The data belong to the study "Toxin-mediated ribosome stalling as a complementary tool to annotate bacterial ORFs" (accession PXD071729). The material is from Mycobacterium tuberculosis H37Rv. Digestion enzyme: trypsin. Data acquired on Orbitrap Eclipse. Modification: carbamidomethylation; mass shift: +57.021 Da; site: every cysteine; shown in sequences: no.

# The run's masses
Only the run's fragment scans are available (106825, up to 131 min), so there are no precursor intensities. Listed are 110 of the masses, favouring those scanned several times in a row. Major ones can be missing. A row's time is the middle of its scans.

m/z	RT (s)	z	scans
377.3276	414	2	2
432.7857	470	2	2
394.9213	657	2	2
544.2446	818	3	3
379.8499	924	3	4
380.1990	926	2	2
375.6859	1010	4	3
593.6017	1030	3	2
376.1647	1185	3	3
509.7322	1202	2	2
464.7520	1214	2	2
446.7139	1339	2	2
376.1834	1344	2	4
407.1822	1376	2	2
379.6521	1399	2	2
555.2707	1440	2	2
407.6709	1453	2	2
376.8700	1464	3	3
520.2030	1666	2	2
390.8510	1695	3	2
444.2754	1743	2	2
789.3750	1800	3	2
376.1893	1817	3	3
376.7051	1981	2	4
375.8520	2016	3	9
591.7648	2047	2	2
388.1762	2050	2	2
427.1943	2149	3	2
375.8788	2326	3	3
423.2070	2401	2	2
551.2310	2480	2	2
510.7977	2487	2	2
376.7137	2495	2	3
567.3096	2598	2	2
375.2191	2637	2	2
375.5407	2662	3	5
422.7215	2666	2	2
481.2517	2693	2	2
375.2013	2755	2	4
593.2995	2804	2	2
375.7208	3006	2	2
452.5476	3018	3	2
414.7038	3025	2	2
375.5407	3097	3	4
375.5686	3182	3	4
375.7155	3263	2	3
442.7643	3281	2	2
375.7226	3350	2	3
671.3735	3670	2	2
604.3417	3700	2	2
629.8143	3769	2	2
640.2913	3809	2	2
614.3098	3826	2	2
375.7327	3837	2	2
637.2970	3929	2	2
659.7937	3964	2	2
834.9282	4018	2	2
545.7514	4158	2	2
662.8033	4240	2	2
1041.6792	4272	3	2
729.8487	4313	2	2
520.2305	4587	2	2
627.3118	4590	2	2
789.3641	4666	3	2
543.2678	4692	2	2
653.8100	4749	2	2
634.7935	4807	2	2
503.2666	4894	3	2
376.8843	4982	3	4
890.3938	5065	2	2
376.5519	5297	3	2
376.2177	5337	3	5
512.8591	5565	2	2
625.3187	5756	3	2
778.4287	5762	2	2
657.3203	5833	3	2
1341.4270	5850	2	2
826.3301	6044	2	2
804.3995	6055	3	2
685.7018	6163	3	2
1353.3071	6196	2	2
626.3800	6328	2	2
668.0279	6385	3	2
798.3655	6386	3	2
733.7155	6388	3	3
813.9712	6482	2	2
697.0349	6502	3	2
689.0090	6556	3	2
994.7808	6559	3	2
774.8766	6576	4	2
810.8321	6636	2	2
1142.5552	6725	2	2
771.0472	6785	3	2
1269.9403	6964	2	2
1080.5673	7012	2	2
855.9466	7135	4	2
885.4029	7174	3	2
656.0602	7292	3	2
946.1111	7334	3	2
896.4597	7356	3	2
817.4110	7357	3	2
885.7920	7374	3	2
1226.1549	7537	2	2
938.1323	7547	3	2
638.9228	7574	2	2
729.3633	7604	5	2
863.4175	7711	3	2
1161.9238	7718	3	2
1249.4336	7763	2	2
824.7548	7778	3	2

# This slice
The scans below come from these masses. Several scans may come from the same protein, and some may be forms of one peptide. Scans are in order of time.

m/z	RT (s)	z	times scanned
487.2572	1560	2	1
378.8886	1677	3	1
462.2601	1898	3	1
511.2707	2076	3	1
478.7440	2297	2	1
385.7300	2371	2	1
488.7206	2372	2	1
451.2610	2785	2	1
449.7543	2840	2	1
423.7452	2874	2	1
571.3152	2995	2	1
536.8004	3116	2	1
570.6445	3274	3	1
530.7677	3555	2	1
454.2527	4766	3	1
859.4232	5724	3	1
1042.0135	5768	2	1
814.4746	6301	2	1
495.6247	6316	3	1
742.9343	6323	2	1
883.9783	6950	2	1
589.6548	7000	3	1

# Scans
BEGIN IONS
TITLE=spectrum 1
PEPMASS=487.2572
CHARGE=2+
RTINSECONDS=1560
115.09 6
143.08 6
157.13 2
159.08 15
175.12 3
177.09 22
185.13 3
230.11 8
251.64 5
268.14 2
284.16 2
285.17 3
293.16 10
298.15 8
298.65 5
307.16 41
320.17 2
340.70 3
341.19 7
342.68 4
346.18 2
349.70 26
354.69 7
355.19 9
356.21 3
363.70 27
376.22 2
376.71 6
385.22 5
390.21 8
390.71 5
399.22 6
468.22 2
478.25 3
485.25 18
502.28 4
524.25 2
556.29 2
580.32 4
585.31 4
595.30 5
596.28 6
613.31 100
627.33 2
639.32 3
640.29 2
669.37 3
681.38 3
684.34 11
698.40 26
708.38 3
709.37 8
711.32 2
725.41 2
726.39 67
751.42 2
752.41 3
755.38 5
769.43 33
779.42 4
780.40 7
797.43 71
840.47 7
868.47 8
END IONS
Assigned peaks: y2 +AS (177.09) | b2 +QR (285.17) | b3 +A (356.21) | b4 +E (485.25) | b5 +Q (613.31) | b5^2+ (307.16) | b6 +L (726.39) | b6^2+ (363.70) | b7 +A (797.43) | b7^2+ (399.22) | b8 +A (868.47) | y2-H2O (159.08) | y3-H2O (230.11) | b2-NH3 (268.14) | b4-NH3 (468.22) | b5-H2O (595.30) | b5-NH3 (596.28) | b5-H2O^2+ (298.15) | b5-NH3^2+ (298.65) | b6-H2O (708.38) | b6-NH3 (709.37) | b6-H2O^2+ (354.69) | b6-NH3^2+ (355.19) | b7-H2O (779.42) | b7-NH3 (780.40) | b7-H2O^2+ (390.21) | b7-NH3^2+ (390.71) | a5 (585.31) | a6 (698.40) | a7 (769.43) | a8 (840.47) | prec-H2O^2+ (478.25) | internal AA-CO (115.09) | internal AA (143.08) | internal LA-CO (157.13) | internal LA (185.13)
Plausible peptides:
  QRAEQLAAS [almost certain, 99%]
Protein: Conserved protein TB18.5 (TB18.5, L7N657)

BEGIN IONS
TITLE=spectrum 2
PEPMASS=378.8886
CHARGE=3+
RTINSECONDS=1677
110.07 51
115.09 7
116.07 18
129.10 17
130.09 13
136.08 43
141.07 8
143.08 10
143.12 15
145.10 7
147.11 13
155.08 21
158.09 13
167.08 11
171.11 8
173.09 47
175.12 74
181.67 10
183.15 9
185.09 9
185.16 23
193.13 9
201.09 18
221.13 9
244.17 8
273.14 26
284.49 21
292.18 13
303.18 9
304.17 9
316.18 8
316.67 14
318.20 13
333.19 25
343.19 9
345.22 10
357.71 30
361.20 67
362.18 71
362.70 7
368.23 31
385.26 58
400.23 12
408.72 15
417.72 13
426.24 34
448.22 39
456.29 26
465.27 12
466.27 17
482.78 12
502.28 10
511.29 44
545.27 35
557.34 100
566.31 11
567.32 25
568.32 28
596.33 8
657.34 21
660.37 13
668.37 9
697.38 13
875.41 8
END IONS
Assigned peaks: y1 +R (175.12) | y2 +Q (303.18) | y3 +P (400.23) | y6^2+ +TGR (357.71) | y7^2+ +H (426.24) | y7^3+ (284.49) | y8^2+ +I (482.78) | y9^2+ +G (511.29) | b2 +IG (171.11) | y1-NH3 (158.09) | y5-NH3 (596.33) | y6-NH3 (697.38) | y7-NH3^2+ (417.72) | y9-H2O^2+ (502.28) | a2 (143.12) | imm(H) (110.07)
Plausible peptides:
  IGIHTGRPQR [almost certain, 99%]
Protein: Adenylate cyclase (ATP pyrophosphate-lyase) (Adenylyl cyclase) (Rv1647, P94982)

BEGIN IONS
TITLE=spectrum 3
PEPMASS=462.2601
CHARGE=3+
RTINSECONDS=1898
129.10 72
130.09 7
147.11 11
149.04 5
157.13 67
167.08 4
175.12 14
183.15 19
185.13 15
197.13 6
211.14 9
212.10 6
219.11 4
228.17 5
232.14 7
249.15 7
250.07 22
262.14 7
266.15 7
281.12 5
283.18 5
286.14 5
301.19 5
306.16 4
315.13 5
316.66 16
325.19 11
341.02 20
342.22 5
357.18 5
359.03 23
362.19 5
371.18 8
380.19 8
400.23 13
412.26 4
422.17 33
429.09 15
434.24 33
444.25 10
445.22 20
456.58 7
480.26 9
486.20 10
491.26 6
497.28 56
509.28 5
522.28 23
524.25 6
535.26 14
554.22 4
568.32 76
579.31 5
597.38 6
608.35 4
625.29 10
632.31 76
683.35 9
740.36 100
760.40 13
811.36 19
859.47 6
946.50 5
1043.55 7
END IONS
Assigned peaks: y1 +K (147.11) | y2 +D (262.14) | y3 +C (422.17) | y4 +I (535.26) | y5 +P (632.31) | y5^2+ (316.66) | y6 +K (760.40) | y7 +V (859.47) | y8 +S (946.50) | y9 +P (1043.55) | y9^2+ (522.28) | y10^2+ +N (579.31) | b2 +KV (228.17) | b3 +N (342.22) | y1-H2O (129.10) | y1-NH3 (130.09) | b2-NH3 (211.14) | b3-NH3 (325.19) | b5-NH3 (509.28) | b6-NH3 (608.35) | prec-NH3^3+ (456.58) | internal PIC (371.18) | internal PSVK (412.26) | internal PICD (486.20)
Plausible peptides:
  KVNPSVKPICDK [almost certain, 99%]
Protein: Large ribosomal subunit protein bL36 (rpmJ, P9WH89)
Further peaks fit a co-eluting peptide: ALGDAPPQR [z=2] - y1 (175.12) | b2 (185.13) | b4 (357.18) | y3 (400.23) | y4 (497.28) | y5 (568.32) | y6 (683.35)

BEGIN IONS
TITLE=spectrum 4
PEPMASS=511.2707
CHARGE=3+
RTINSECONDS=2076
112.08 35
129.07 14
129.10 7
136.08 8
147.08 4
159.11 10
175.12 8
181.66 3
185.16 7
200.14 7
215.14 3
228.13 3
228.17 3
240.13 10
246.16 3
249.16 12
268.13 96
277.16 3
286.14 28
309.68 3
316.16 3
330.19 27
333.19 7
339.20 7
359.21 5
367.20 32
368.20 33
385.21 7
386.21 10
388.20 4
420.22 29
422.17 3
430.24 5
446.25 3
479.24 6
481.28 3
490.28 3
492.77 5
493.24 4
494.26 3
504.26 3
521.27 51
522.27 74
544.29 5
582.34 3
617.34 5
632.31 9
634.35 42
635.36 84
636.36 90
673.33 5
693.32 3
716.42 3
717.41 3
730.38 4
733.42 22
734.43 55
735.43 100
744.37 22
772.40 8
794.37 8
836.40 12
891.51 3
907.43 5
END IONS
Relative to scan 3, the neutral mass is about 147.03 Da heavier. The peaks in common include that scan's y3, y5 and y9^2+.
Assigned peaks: y3 +CDK (422.17) | y4^2+ +I (268.13) | y5 +P (632.31) | y7^2+ +VK (430.24) | y9^2+ +PS (522.27) | b6 (673.33) | b7 +V (772.40) | y1-H2O (129.10) | b9-H2O^2+ (490.28)
Plausible peptides:
  M[Oxidation]KVNPSVKPICDK [highly likely, 95%]
Protein: Large ribosomal subunit protein bL36 (rpmJ, P9WH89)

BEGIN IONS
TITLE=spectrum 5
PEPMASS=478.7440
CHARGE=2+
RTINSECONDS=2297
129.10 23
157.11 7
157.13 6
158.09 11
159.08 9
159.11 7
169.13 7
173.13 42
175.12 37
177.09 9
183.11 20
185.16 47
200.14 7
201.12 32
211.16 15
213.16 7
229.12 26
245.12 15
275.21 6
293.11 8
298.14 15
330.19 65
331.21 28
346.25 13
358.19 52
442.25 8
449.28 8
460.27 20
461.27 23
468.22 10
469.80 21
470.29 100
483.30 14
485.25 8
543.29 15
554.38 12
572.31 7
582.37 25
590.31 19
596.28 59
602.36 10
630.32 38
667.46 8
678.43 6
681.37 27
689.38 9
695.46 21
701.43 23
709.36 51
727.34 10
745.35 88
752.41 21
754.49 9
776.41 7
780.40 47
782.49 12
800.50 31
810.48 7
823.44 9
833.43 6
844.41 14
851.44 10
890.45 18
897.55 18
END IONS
Relative to scan 1, this peptide measures about 17.03 Da lighter. Shared peaks include that scan's y2. Moved by the same mass: scan 1's b4 to 468.22, b5 to 596.28, b6 to 709.36, b7 to 780.40, b8 to 851.44.
Assigned peaks: y2 +AS (177.09) | b4 (468.22) | b5 +Q (596.28) | b6 +L (709.36) | b7 +A (780.40) | b8 +A (851.44) | y2-H2O (159.08) | b8-H2O (833.43) | a6 (681.37) | a7 (752.41) | a8 (823.44)
Plausible peptides:
  [Gln->pyro-Glu]-QRAEQLAAS [highly likely, 90%]
Protein: Conserved protein TB18.5 (TB18.5, L7N657)
Further peaks fit a co-eluting peptide: LDSINGGSVEDAKK [z=3] - b2 (229.12) | y2 (275.21) | y3 (346.25) | y4 (461.27) | y5 (590.31) | y6 (689.38) | y7 (776.41) | y9 (890.45)

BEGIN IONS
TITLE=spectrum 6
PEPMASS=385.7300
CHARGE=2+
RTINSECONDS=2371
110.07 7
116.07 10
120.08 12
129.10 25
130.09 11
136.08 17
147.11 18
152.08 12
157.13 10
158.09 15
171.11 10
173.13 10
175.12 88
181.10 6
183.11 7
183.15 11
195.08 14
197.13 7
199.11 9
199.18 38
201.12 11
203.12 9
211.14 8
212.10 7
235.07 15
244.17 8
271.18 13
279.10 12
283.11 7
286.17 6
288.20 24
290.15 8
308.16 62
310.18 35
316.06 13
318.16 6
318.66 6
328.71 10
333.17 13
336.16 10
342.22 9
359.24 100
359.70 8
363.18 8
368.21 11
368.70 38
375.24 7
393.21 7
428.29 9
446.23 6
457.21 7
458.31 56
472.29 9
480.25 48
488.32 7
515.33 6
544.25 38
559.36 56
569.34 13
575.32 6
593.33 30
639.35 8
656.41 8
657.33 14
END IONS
Assigned peaks: y1 +R (175.12) | y2 +L (288.20) | y3 +A (359.24) | y4 +V (458.31) | y5 +T (559.36) | y6 +P (656.41) | y6^2+ (328.71) | b2 +NP (212.10) | y1-NH3 (158.09) | y2-NH3 (271.18) | y3-NH3 (342.22) | b2-NH3 (195.08)
Plausible peptides:
  NPTVALR [almost certain, 99%]
Protein: Adenylate cyclase (ATP pyrophosphate-lyase) (Adenylyl cyclase) (Rv1647, P94982)

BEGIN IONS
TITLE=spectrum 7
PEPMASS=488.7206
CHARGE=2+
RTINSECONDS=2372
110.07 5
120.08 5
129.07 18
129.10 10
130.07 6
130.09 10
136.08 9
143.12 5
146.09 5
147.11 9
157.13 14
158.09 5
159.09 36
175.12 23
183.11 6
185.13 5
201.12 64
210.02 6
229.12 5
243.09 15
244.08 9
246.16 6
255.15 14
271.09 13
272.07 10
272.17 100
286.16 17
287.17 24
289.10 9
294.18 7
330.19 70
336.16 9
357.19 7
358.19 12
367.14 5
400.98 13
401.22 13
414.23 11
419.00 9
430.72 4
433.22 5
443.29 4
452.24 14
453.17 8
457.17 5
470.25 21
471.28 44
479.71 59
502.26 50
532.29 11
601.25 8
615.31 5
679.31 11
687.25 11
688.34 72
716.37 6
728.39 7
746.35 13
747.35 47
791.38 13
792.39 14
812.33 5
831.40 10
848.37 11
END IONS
Assigned peaks: y1 +R (175.12) | y2 +P (272.17) | y3 +E (401.22) | y4 +T (502.26) | y5 +W (688.34) | y6 +C (848.37) | b2 +QC (289.10) | y1-NH3 (158.09) | y2-NH3 (255.15) | y5-NH3^2+ (336.16) | b2-H2O (271.09) | b2-NH3 (272.07) | b3-H2O (457.17) | b5-H2O (687.25) | prec-H2O^2+ (479.71) | imm(W) (159.09)
Plausible peptides:
  QCWTEPR [almost certain, 99%]
Protein: tRNA (adenine(58)-N(1))-methyltransferase TrmI (trmI, P9WFZ1)
Further peaks fit a co-eluting peptide: RFEVPSDK [z=2] - y1 (147.11) | b3 (433.22) | b4 (532.29) | b6 (716.37) | b7 (831.40)

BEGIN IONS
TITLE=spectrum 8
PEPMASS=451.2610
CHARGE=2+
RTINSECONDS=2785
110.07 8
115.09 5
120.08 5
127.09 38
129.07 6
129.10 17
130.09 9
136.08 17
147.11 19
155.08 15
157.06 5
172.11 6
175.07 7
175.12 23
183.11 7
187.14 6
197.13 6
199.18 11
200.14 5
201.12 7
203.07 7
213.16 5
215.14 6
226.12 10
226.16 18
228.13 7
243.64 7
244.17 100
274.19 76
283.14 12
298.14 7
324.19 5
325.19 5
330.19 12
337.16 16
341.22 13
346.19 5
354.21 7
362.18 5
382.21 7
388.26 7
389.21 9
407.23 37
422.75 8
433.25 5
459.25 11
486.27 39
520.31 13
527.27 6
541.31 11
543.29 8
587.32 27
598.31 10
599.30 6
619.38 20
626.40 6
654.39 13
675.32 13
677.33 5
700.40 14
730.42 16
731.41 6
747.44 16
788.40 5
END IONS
Assigned peaks: y1 +K (147.11) | y2 +P (244.17) | y3 +Y (407.23) | y4 +I (520.31) | y5 +V (619.38) | y6 +Q (747.44) | y7^2+ +P (422.75) | b2 +GP (155.08) | b3 +Q (283.14) | b4 +V (382.21) | y1-H2O (129.10) | y1-NH3 (130.09) | y2-H2O (226.16) | y6-NH3 (730.42) | a2 (127.09) | a4 (354.21) | internal PQV (325.19) | internal QVI (341.22) | imm(Y) (136.08)
Plausible peptides:
  GPQVIYPK [almost certain, 99%]
Protein: tRNA (adenine(58)-N(1))-methyltransferase TrmI (trmI, P9WFZ1)
Further peaks fit a co-eluting peptide: ARIEAIVASGAHR [z=3] - y1 (175.12) | y5 (527.27) | b5 (541.31) | y6 (598.31) | b6 (654.39)

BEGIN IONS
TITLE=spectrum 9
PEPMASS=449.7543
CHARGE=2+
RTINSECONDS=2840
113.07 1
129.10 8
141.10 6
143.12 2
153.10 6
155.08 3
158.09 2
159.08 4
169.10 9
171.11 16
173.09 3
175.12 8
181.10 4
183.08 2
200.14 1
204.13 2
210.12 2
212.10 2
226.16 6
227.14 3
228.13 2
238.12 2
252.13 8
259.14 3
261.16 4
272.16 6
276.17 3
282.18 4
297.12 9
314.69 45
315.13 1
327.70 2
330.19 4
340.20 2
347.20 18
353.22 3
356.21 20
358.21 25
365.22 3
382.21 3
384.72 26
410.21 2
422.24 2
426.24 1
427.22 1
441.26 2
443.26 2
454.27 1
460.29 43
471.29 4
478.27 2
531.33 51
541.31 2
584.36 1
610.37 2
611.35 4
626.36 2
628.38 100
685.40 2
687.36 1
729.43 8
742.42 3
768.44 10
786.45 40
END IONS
Assigned peaks: y2 +GK (204.13) | y3 +G (261.16) | y4 +P (358.21) | y5 +I (471.29) | b3 +EAN (315.13) | y1-H2O (129.10) | y4-H2O (340.20) | y5-NH3 (454.27) | b2-H2O (183.08) | b3-H2O (297.12) | b4-H2O (410.21) | a2 (173.09)
Plausible peptides:
  EANLIPGGK [highly likely, 90%]
Protein: Uncharacterized protein (Rv0123, O07173)
Further peaks fit a co-eluting peptide: IGTPALATR [z=2] - b2 (171.11) | y1 (175.12) | b3 (272.16) | y2 (276.17) | y3 (347.20) | y4 (460.29) | y5 (531.33) | y6 (628.38) | y7 (729.43) | y8 (786.45)

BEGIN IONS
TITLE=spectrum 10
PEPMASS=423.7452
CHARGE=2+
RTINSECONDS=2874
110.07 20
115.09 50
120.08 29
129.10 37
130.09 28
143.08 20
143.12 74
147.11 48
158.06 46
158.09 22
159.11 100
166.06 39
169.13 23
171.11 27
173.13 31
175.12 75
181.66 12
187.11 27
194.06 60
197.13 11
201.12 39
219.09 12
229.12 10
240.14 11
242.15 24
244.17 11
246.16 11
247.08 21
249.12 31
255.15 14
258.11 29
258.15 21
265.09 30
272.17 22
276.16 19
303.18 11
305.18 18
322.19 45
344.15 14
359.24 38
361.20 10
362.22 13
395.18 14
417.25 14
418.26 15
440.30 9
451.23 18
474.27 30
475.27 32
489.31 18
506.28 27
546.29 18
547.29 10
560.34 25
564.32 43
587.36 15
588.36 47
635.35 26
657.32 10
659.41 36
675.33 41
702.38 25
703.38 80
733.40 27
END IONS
Assigned peaks: y1 +R (175.12) | y2 +P (272.17) | y4 +AY (506.28) | y7 +GAV (733.40) | b2 +LG (171.11) | b3 +A (242.15) | y1-NH3 (158.09) | y2-NH3 (255.15) | a2 (143.12)
Plausible peptides:
  LGAVAYPR [almost certain, 99%]
Protein: Decaprenyl-phosphate N-acetylglucosaminephosphotransferase (wecA, P9WMW5)
Further peaks fit a co-eluting peptide: AADLDLAR [z=2] - b2 (143.08) | y2 (246.16) | b3 (258.11) | y3 (359.24) | y4 (474.27) | y5 (587.36) | y6 (702.38)

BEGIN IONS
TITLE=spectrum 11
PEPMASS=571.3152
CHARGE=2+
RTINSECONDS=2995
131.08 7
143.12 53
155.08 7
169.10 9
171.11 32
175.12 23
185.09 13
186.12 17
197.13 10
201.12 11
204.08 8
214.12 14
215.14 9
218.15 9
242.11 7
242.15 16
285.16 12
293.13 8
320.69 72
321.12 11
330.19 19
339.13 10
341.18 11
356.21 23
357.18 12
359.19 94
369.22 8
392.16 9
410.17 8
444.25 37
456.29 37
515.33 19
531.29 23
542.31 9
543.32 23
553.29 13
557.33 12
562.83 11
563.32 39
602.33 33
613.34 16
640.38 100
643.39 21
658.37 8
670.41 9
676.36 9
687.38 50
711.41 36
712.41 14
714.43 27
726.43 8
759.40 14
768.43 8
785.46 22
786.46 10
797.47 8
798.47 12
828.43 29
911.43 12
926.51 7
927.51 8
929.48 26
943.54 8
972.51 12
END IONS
Assigned peaks: y2 +AK (218.15) | y4 +PE (444.25) | y5 +I (557.33) | y6 +I (670.41) | y7 +Q (798.47) | y2-NH3 (201.12) | a2 (131.08)
Plausible peptides:
  SANAQIIPEAK [highly likely, 90%]
Protein: Conserved hypothetical Mce associated protein (Rv3492c, I6YGA5)

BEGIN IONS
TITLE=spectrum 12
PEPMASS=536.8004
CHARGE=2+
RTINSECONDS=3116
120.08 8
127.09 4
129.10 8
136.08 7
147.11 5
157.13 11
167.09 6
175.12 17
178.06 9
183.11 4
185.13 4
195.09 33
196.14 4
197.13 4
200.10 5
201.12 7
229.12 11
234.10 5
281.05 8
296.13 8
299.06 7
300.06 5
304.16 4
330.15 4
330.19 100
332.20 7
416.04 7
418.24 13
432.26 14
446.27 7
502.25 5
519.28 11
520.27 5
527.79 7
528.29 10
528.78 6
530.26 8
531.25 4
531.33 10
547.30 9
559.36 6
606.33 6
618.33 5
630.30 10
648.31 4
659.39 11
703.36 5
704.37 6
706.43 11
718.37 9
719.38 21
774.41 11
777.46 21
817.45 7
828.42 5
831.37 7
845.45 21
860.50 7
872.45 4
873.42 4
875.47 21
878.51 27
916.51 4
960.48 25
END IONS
Assigned peaks: y1 +R (175.12) | y4 +VAT (446.27) | y5 +L (559.36) | y6 +F (706.43) | y7 +A (777.46) | y8 +T (878.51) | b2 +GH (195.09) | b3 +T (296.13) | y8-H2O (860.50) | a2 (167.09) | prec-H2O^2+ (527.79) | prec-NH3^2+ (528.29) | imm(F) (120.08)
Plausible peptides:
  GHTAFLVATR [almost certain, 99%]
Protein: tRNA (adenine(58)-N(1))-methyltransferase TrmI (trmI, P9WFZ1)
Further peaks fit a co-eluting peptide: IDADQLGVSR [z=2] - b2 (229.12) | y4 (418.24) | y5 (531.33) | y6 (659.39) | y7 (774.41) | y8 (845.45) | y9 (960.48)

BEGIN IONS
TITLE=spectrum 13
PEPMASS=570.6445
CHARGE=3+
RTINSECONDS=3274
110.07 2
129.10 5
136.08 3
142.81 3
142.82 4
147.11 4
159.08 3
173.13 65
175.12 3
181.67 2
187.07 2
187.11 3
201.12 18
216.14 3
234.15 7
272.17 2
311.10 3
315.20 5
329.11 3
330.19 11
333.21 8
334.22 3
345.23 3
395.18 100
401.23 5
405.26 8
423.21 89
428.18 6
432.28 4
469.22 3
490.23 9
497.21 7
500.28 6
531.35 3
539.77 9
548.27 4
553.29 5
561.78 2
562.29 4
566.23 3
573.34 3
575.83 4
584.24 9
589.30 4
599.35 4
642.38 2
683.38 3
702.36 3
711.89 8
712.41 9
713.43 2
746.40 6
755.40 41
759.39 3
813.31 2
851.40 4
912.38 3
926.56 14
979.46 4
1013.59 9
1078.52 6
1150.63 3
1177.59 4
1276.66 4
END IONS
Assigned peaks: y1 +K (147.11) | y2 +S (234.15) | y3 +V (333.21) | y4 +V (432.28) | y5 +V (531.35) | y9 (926.56) | y10 +S (1013.59) | y11^2+ +H (575.83) | y14^2+ +GSA (683.38) | y15^2+ +G (711.89) | y16^2+ +S (755.40) | b2 +SL (201.12) | y1-H2O (129.10) | y2-H2O (216.14) | y3-H2O (315.20) | y6-NH3 (642.38) | y16-H2O^2+ (746.40) | a2 (173.13) | imm(H) (110.07)
Plausible peptides:
  SLSGGSAHSPAVQVVVSK [almost certain, 99%]
Protein: Uncharacterized protein (Rv0123, O07173)

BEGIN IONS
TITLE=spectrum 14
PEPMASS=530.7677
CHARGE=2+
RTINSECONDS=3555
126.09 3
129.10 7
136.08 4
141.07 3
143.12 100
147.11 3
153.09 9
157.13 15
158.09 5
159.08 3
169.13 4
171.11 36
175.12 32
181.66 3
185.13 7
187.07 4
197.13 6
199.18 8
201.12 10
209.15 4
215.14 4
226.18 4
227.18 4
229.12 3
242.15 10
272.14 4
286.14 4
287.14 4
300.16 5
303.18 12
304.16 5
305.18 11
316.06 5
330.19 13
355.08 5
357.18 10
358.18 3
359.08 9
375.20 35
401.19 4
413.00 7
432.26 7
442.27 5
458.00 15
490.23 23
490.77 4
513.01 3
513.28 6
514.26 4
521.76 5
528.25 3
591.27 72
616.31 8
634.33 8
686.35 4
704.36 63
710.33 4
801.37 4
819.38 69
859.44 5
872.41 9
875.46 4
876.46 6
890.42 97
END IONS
Assigned peaks: y1 +R (175.12) | y2 +E (304.16) | y3 +A (375.20) | y4 +D (490.23) | y5 +T (591.27) | y6 +L (704.36) | y7 +D (819.38) | y8 +A (890.42) | b2 +GL (171.11) | b3 +A (242.15) | b4 +D (357.18) | y1-NH3 (158.09) | y2-NH3 (287.14) | y3-NH3 (358.18) | y7-H2O (801.37) | y7-H2O^2+ (401.19) | y8-H2O (872.41) | a2 (143.12) | prec-H2O^2+ (521.76) | internal LA-CO (157.13) | internal AD-CO (159.08) | internal LA (185.13) | internal AD (187.07) | internal LT-H2O (197.13) | internal DL-CO (201.12) | internal LT (215.14) | internal DL (229.12) | internal LAD (300.16)
Plausible peptides:
  GLADLTDAER [almost certain, 99%]
Protein: Ribonucleoside-diphosphate reductase subunit beta nrdF1 (nrdF1, P9WH73)

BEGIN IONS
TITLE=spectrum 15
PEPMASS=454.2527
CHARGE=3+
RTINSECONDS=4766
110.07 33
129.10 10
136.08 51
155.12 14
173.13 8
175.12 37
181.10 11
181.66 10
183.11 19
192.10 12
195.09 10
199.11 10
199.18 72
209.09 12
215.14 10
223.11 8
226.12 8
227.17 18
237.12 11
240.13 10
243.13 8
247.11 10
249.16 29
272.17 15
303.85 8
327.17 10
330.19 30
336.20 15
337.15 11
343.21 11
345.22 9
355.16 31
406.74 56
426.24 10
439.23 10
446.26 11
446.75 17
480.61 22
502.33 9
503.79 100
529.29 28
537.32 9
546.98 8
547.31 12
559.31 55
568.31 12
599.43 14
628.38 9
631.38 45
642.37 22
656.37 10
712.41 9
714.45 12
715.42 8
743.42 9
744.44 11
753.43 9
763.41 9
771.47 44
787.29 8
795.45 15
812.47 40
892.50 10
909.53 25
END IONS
Assigned peaks: y1 +R (175.12) | y2 +P (272.17) | y3 +A (343.21) | y7 (795.45) | y8 +P (892.50) | y8^2+ (446.75) | imm(H) (110.07)
Plausible peptides:
  SSHRPQRAPAPR with an M+1 precursor [about even, 50%]
Protein: Uncharacterized protein (ERS007681_04627, A0A654TK80), if the peptide is right

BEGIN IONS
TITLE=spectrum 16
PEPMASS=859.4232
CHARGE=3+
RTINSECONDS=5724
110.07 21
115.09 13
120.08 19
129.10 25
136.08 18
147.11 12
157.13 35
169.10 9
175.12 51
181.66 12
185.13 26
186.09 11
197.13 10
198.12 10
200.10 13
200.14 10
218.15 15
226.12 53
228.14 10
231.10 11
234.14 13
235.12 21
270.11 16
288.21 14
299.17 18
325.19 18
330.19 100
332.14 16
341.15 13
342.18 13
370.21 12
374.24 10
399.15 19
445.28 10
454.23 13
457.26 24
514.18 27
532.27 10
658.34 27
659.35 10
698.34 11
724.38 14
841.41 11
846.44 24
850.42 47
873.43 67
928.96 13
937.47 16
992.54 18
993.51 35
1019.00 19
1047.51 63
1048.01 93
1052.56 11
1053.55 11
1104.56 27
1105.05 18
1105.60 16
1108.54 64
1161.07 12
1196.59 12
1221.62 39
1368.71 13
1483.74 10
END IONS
Assigned peaks: y1 +R (175.12) | y11^2+ (658.34) | y15^2+ (873.43) | y16^2+ +Q (937.47) | y17^2+ +Y (1019.00) | y18^2+ +G (1047.51) | y20^2+ +NL (1161.07) | y21^2+ +A (1196.59) | b2 +AL (185.13) | b4 +AN (370.21) | y16-NH3^2+ (928.96) | a2 (157.13) | internal LAN (299.17) | internal QVN (342.18) | imm(F) (120.08) | imm(Y) (136.08) | y18^2+ isotope (1048.01)
Plausible peptides:
  ALANLGYQPAFDRDTCQVNPAVR [highly likely, 90%]
Protein: Ribonucleoside-diphosphate reductase subunit beta nrdF1 (nrdF1, P9WH73)

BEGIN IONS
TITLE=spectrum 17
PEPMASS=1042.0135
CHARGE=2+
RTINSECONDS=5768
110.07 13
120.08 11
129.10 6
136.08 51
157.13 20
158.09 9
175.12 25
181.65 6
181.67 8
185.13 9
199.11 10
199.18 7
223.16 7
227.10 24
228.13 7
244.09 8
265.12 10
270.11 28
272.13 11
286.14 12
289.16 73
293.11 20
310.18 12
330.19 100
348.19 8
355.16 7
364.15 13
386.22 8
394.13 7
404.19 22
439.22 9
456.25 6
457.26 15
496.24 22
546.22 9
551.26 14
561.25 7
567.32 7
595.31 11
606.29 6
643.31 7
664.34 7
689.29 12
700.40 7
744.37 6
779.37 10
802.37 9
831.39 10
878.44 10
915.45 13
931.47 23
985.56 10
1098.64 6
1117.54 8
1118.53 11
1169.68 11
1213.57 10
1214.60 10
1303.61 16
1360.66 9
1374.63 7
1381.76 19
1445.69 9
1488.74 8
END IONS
Assigned peaks: y1 +R (175.12) | y4 +GGP (386.22) | y7 +AGE (643.31) | y8 +T (744.37) | y9 +S (831.39) | y13 (1213.57) | y14 +F (1360.66) | y1-NH3 (158.09) | a2 (199.18) | imm(F) (120.08)
Plausible peptides:
  LLPGDPEFGDPLSTAGEGGPR with an M+1 precursor [highly likely, 90%]
Protein: Adenylate cyclase (ATP pyrophosphate-lyase) (Adenylyl cyclase) (Rv1647, P94982)

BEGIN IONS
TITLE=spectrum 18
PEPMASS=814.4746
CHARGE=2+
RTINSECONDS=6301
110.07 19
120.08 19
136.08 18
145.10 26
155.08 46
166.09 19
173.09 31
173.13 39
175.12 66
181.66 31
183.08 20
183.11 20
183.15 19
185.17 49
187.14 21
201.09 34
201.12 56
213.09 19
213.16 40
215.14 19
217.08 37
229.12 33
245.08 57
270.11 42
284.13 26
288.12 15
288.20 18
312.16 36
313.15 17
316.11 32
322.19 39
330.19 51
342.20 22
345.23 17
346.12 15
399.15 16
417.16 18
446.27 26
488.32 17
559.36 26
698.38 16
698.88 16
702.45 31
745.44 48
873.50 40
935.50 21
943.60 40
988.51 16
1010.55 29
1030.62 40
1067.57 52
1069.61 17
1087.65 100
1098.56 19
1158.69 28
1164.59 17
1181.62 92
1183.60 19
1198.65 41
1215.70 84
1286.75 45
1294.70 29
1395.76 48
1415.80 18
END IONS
Assigned peaks: y1 +R (175.12) | y2 +L (288.20) | y4 +SL (488.32) | y6 +TL (702.45) | y9 +GAL (943.60) | y10 +S (1030.62) | y11 +G (1087.65) | y12 +A (1158.69) | y13 +G (1215.70) | y14 +A (1286.75) | y15 +E (1415.80) | b2 +VL (213.16) | b3 +E (342.20) | a2 (185.17)
Plausible peptides:
  VLEAGAGSGALTLSLLR [almost certain, 99%]
Protein: tRNA (adenine(58)-N(1))-methyltransferase TrmI (trmI, P9WFZ1)
Further peaks fit a co-eluting peptide: ATDEAETVEVTINGHQWLTGLR [z=3] - b2 (173.09) | b3 (288.12) | y3 (345.23) | b4 (417.16) | y4 (446.27) | y5 (559.36) | y6 (745.44) | y7 (873.50) | y8 (1010.55) | y9 (1067.57) | y10 (1181.62) | y11 (1294.70) | y12 (1395.76)

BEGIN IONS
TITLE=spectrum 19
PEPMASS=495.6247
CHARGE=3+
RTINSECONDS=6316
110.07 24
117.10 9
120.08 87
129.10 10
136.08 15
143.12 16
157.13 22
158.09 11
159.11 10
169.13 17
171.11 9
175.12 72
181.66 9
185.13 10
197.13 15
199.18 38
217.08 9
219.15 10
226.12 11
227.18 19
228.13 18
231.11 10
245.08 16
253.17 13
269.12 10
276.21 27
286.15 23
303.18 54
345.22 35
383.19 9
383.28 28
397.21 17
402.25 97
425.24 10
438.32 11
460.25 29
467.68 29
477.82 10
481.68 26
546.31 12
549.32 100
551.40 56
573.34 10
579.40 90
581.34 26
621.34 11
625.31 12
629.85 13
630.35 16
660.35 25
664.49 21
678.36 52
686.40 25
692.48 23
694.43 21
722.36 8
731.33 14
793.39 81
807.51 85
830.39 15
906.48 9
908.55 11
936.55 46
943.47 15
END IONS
Assigned peaks: y1 +R (175.12) | y2 +Q (303.18) | y3 +V (402.25) | y4 +F (549.32) | y5 +E (678.36) | y6 +D (793.39) | y7 +L (906.48) | y10^2+ +RPV (629.85) | y11^2+ +L (686.40) | b2 +LL (227.18) | b3 +R (383.28) | b5 +PV (579.40) | b6 +L (692.48) | b7 +D (807.51) | b8 +E (936.55) | y1-NH3 (158.09) | y2-NH3 (286.15) | y5-H2O (660.35) | y10-NH3^2+ (621.34) | a2 (199.18) | a5 (551.40) | a6 (664.49) | a8 (908.55) | internal PV-CO (169.13) | internal PV (197.13) | internal DE-CO (217.08) | internal VQ (228.13) | internal DE (245.08) | internal PVLD (425.24) | imm(F) (120.08) | y10^2+ isotope (630.35)
Plausible peptides:
  LLRPVLDEFVQR [almost certain, 99%]
Protein: Uncharacterized protein (Rv0123, O07173)

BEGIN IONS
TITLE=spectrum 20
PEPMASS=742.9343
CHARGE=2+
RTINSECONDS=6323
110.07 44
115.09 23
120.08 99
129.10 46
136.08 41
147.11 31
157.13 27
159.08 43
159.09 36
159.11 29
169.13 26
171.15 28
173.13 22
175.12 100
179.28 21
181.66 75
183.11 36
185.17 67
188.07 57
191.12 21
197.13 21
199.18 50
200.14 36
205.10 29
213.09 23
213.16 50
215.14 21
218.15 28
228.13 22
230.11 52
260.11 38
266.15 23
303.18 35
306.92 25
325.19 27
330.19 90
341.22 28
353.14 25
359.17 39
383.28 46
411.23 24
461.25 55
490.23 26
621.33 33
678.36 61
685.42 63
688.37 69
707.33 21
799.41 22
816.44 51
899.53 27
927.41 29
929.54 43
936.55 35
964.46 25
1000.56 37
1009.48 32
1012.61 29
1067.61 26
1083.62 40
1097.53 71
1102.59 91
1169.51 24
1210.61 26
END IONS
Same neutral mass as scan 19, in a different charge state and at about the same time. Shared peaks include scan 19's b3, b8, y1, y2 and y5.
Assigned peaks: y1 +R (175.12) | y2 +Q (303.18) | y5 +EFV (678.36) | y9 (1102.59) | b3 +LLR (383.28) | b8 (936.55) | b9 +F (1083.62) | y10-NH3^2+ (621.33) | a2 (199.18) | imm(F) (120.08)
Plausible peptides:
  LLRPVLDEFVQR [almost certain, 99%]
Protein: Uncharacterized protein (Rv0123, O07173)
Further peaks fit a co-eluting peptide: TADVRPGDDVAIVGLGGVGM[Oxidation]AALQGAVSAGAR [z=4] - y5 (461.25) | y9 (816.44) | b11 (1097.53) | b12 (1210.61)

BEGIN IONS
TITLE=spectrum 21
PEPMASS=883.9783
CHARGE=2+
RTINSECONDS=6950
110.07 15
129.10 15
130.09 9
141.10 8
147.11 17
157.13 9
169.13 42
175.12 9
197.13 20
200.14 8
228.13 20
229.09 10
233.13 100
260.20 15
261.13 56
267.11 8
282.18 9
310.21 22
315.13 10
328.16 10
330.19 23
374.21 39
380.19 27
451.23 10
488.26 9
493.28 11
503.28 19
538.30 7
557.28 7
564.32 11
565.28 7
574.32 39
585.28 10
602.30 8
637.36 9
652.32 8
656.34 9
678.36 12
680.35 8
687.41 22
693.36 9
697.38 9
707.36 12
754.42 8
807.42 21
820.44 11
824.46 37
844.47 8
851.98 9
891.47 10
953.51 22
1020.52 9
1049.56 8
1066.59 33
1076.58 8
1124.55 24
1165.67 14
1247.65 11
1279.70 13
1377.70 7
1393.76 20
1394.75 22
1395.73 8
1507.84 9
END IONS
Assigned peaks: y1 +K (147.11) | y2 +L (260.20) | y4 +EN (503.28) | y5 +A (574.32) | y6 +L (687.41) | y7 +H (824.46) | y8 +E (953.51) | y9 +L (1066.59) | y10 +V (1165.67) | y11 +N (1279.70) | y12 +N (1393.76) | y12^2+ (697.38) | b2 +M[Oxidation]L (261.13) | b3 +L (374.21) | b4 +N (488.26) | b5 +N (602.30) | y1-H2O (129.10) | y1-NH3 (130.09) | y9-NH3 (1049.56) | b2-CH4SO (197.13) | b3-CH4SO (310.21) | b5-CH4SO (538.30) | b5-NH3 (585.28) | b11-NH3 (1247.65) | a2 (233.13) | prec-CH4SO^2+ (851.98) | internal LN-CO (200.14) | internal LN (228.13) | internal NN (229.09) | internal EH (267.11) | internal AEN (315.13) | internal NNV (328.16) | internal LEH (380.19) | internal EHLA (451.23) | internal LEHL (493.28) | imm(H) (110.07) | y12 isotope (1394.75)
Plausible peptides:
  M[Oxidation]LLNNVLEHLAENLK [almost certain, 99%]
Protein: Conserved protein TB18.5 (TB18.5, L7N657)

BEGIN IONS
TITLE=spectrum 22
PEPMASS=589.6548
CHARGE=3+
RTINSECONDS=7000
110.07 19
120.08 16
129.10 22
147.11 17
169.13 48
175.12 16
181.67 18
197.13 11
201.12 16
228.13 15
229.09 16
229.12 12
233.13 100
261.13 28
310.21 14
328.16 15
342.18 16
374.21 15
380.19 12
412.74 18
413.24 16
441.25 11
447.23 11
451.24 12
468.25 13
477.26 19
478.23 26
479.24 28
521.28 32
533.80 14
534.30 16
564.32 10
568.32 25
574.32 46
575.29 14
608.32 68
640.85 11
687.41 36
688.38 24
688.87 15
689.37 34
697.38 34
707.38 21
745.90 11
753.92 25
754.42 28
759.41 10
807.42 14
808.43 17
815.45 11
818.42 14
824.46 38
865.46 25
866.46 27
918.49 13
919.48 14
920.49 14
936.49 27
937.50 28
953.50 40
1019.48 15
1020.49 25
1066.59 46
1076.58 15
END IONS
Same neutral mass as scan 21, at another charge. Shared peaks include scan 21's b3, y1, y5, y6, y7, y8, y9 and y12^2+.
Assigned peaks: y1 +K (147.11) | y5 (574.32) | y6 +L (687.41) | y7 +H (824.46) | y7^2+ (412.74) | y8 +E (953.50) | y8^2+ (477.26) | y9 +L (1066.59) | y9^2+ (533.80) | y12^2+ +NNV (697.38) | y13^2+ +L (753.92) | b2 +M[Oxidation]L (261.13) | b3 +L (374.21) | y1-H2O (129.10) | y8-H2O^2+ (468.25) | y12-NH3^2+ (688.87) | b2-CH4SO (197.13) | b3-CH4SO (310.21) | a2 (233.13) | prec-CH4SO^3+ (568.32) | internal LN (228.13) | internal NN (229.09) | internal NNV (328.16) | internal LNN (342.18) | internal LEH (380.19) | internal LNNV (441.25) | imm(H) (110.07) | y9^2+ isotope (534.30) | y13^2+ isotope (754.42)
Plausible peptides:
  M[Oxidation]LLNNVLEHLAENLK [almost certain, 99%]
Protein: Conserved protein TB18.5 (TB18.5, L7N657)

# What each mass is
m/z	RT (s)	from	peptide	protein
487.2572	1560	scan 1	QRAEQLAAS	TB18.5
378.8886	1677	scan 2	IGIHTGRPQR	Adenylate cyclase (ATP pyrophosphate-lyase) (Adenylyl cyclase) (P94982)
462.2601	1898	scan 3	KVNPSVKPICDK	rpmJ
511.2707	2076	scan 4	M[Oxidation]KVNPSVKPICDK	rpmJ
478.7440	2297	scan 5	[Gln->pyro-Glu]-QRAEQLAAS	TB18.5
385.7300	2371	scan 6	NPTVALR	Adenylate cyclase (ATP pyrophosphate-lyase) (Adenylyl cyclase) (P94982)
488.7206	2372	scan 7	QCWTEPR	trmI
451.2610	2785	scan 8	GPQVIYPK	trmI
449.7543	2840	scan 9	EANLIPGGK	Uncharacterized protein (O07173)
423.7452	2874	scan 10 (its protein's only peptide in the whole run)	LGAVAYPR	wecA (rests on one peptide)
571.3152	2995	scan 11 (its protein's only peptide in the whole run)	SANAQIIPEAK	Conserved hypothetical Mce associated protein (I6YGA5) (rests on one peptide)
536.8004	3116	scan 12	GHTAFLVATR	trmI
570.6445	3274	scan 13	SLSGGSAHSPAVQVVVSK	Uncharacterized protein (O07173)
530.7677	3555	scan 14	GLADLTDAER	nrdF1
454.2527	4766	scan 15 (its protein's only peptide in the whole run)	SSHRPQRAPAPR with an M+1 precursor (only a guess)	Uncharacterized protein (A0A654TK80), if the peptide is right (rests on one peptide)
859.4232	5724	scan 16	ALANLGYQPAFDRDTCQVNPAVR	nrdF1
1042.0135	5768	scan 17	LLPGDPEFGDPLSTAGEGGPR with an M+1 precursor	Adenylate cyclase (ATP pyrophosphate-lyase) (Adenylyl cyclase) (P94982)
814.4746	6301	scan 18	VLEAGAGSGALTLSLLR	trmI
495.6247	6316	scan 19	LLRPVLDEFVQR	Uncharacterized protein (O07173)
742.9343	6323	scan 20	LLRPVLDEFVQR	Uncharacterized protein (O07173)
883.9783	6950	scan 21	M[Oxidation]LLNNVLEHLAENLK	TB18.5
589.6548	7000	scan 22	M[Oxidation]LLNNVLEHLAENLK	TB18.5

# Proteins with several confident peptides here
- Scans 1, 5, 21 and 22: 2 peptides of Conserved protein TB18.5 (TB18.5, L7N657). These scans cover residues 138-161 of its 161 residues.
- Scans 2, 6 and 17: 3 peptides of Adenylate cyclase (ATP pyrophosphate-lyase) (Adenylyl cyclase) (Rv1647, P94982). These scans cover residues 65-85, 187-193 and 216-225 of its 316 residues.
- Scans 3 and 4: 2 peptides of Large ribosomal subunit protein bL36 (rpmJ, P9WH89). These scans cover residues 1-13 of its 37 residues.
- Scans 7, 8, 12 and 18: 4 peptides of tRNA (adenine(58)-N(1))-methyltransferase TrmI (trmI, P9WFZ1). These scans cover residues 79-86, 103-119, 220-226 and 250-259 of its 280 residues.
- Scans 9, 13, 19 and 20: 3 peptides of Uncharacterized protein (Rv0123, O07173). These scans cover residues 56-82 and 102-113 of its 122 residues.
- Scans 14 and 16: 2 peptides of Ribonucleoside-diphosphate reductase subunit beta nrdF1 (nrdF1, P9WH73). These scans cover residues 209-218 and 264-286 of its 322 residues.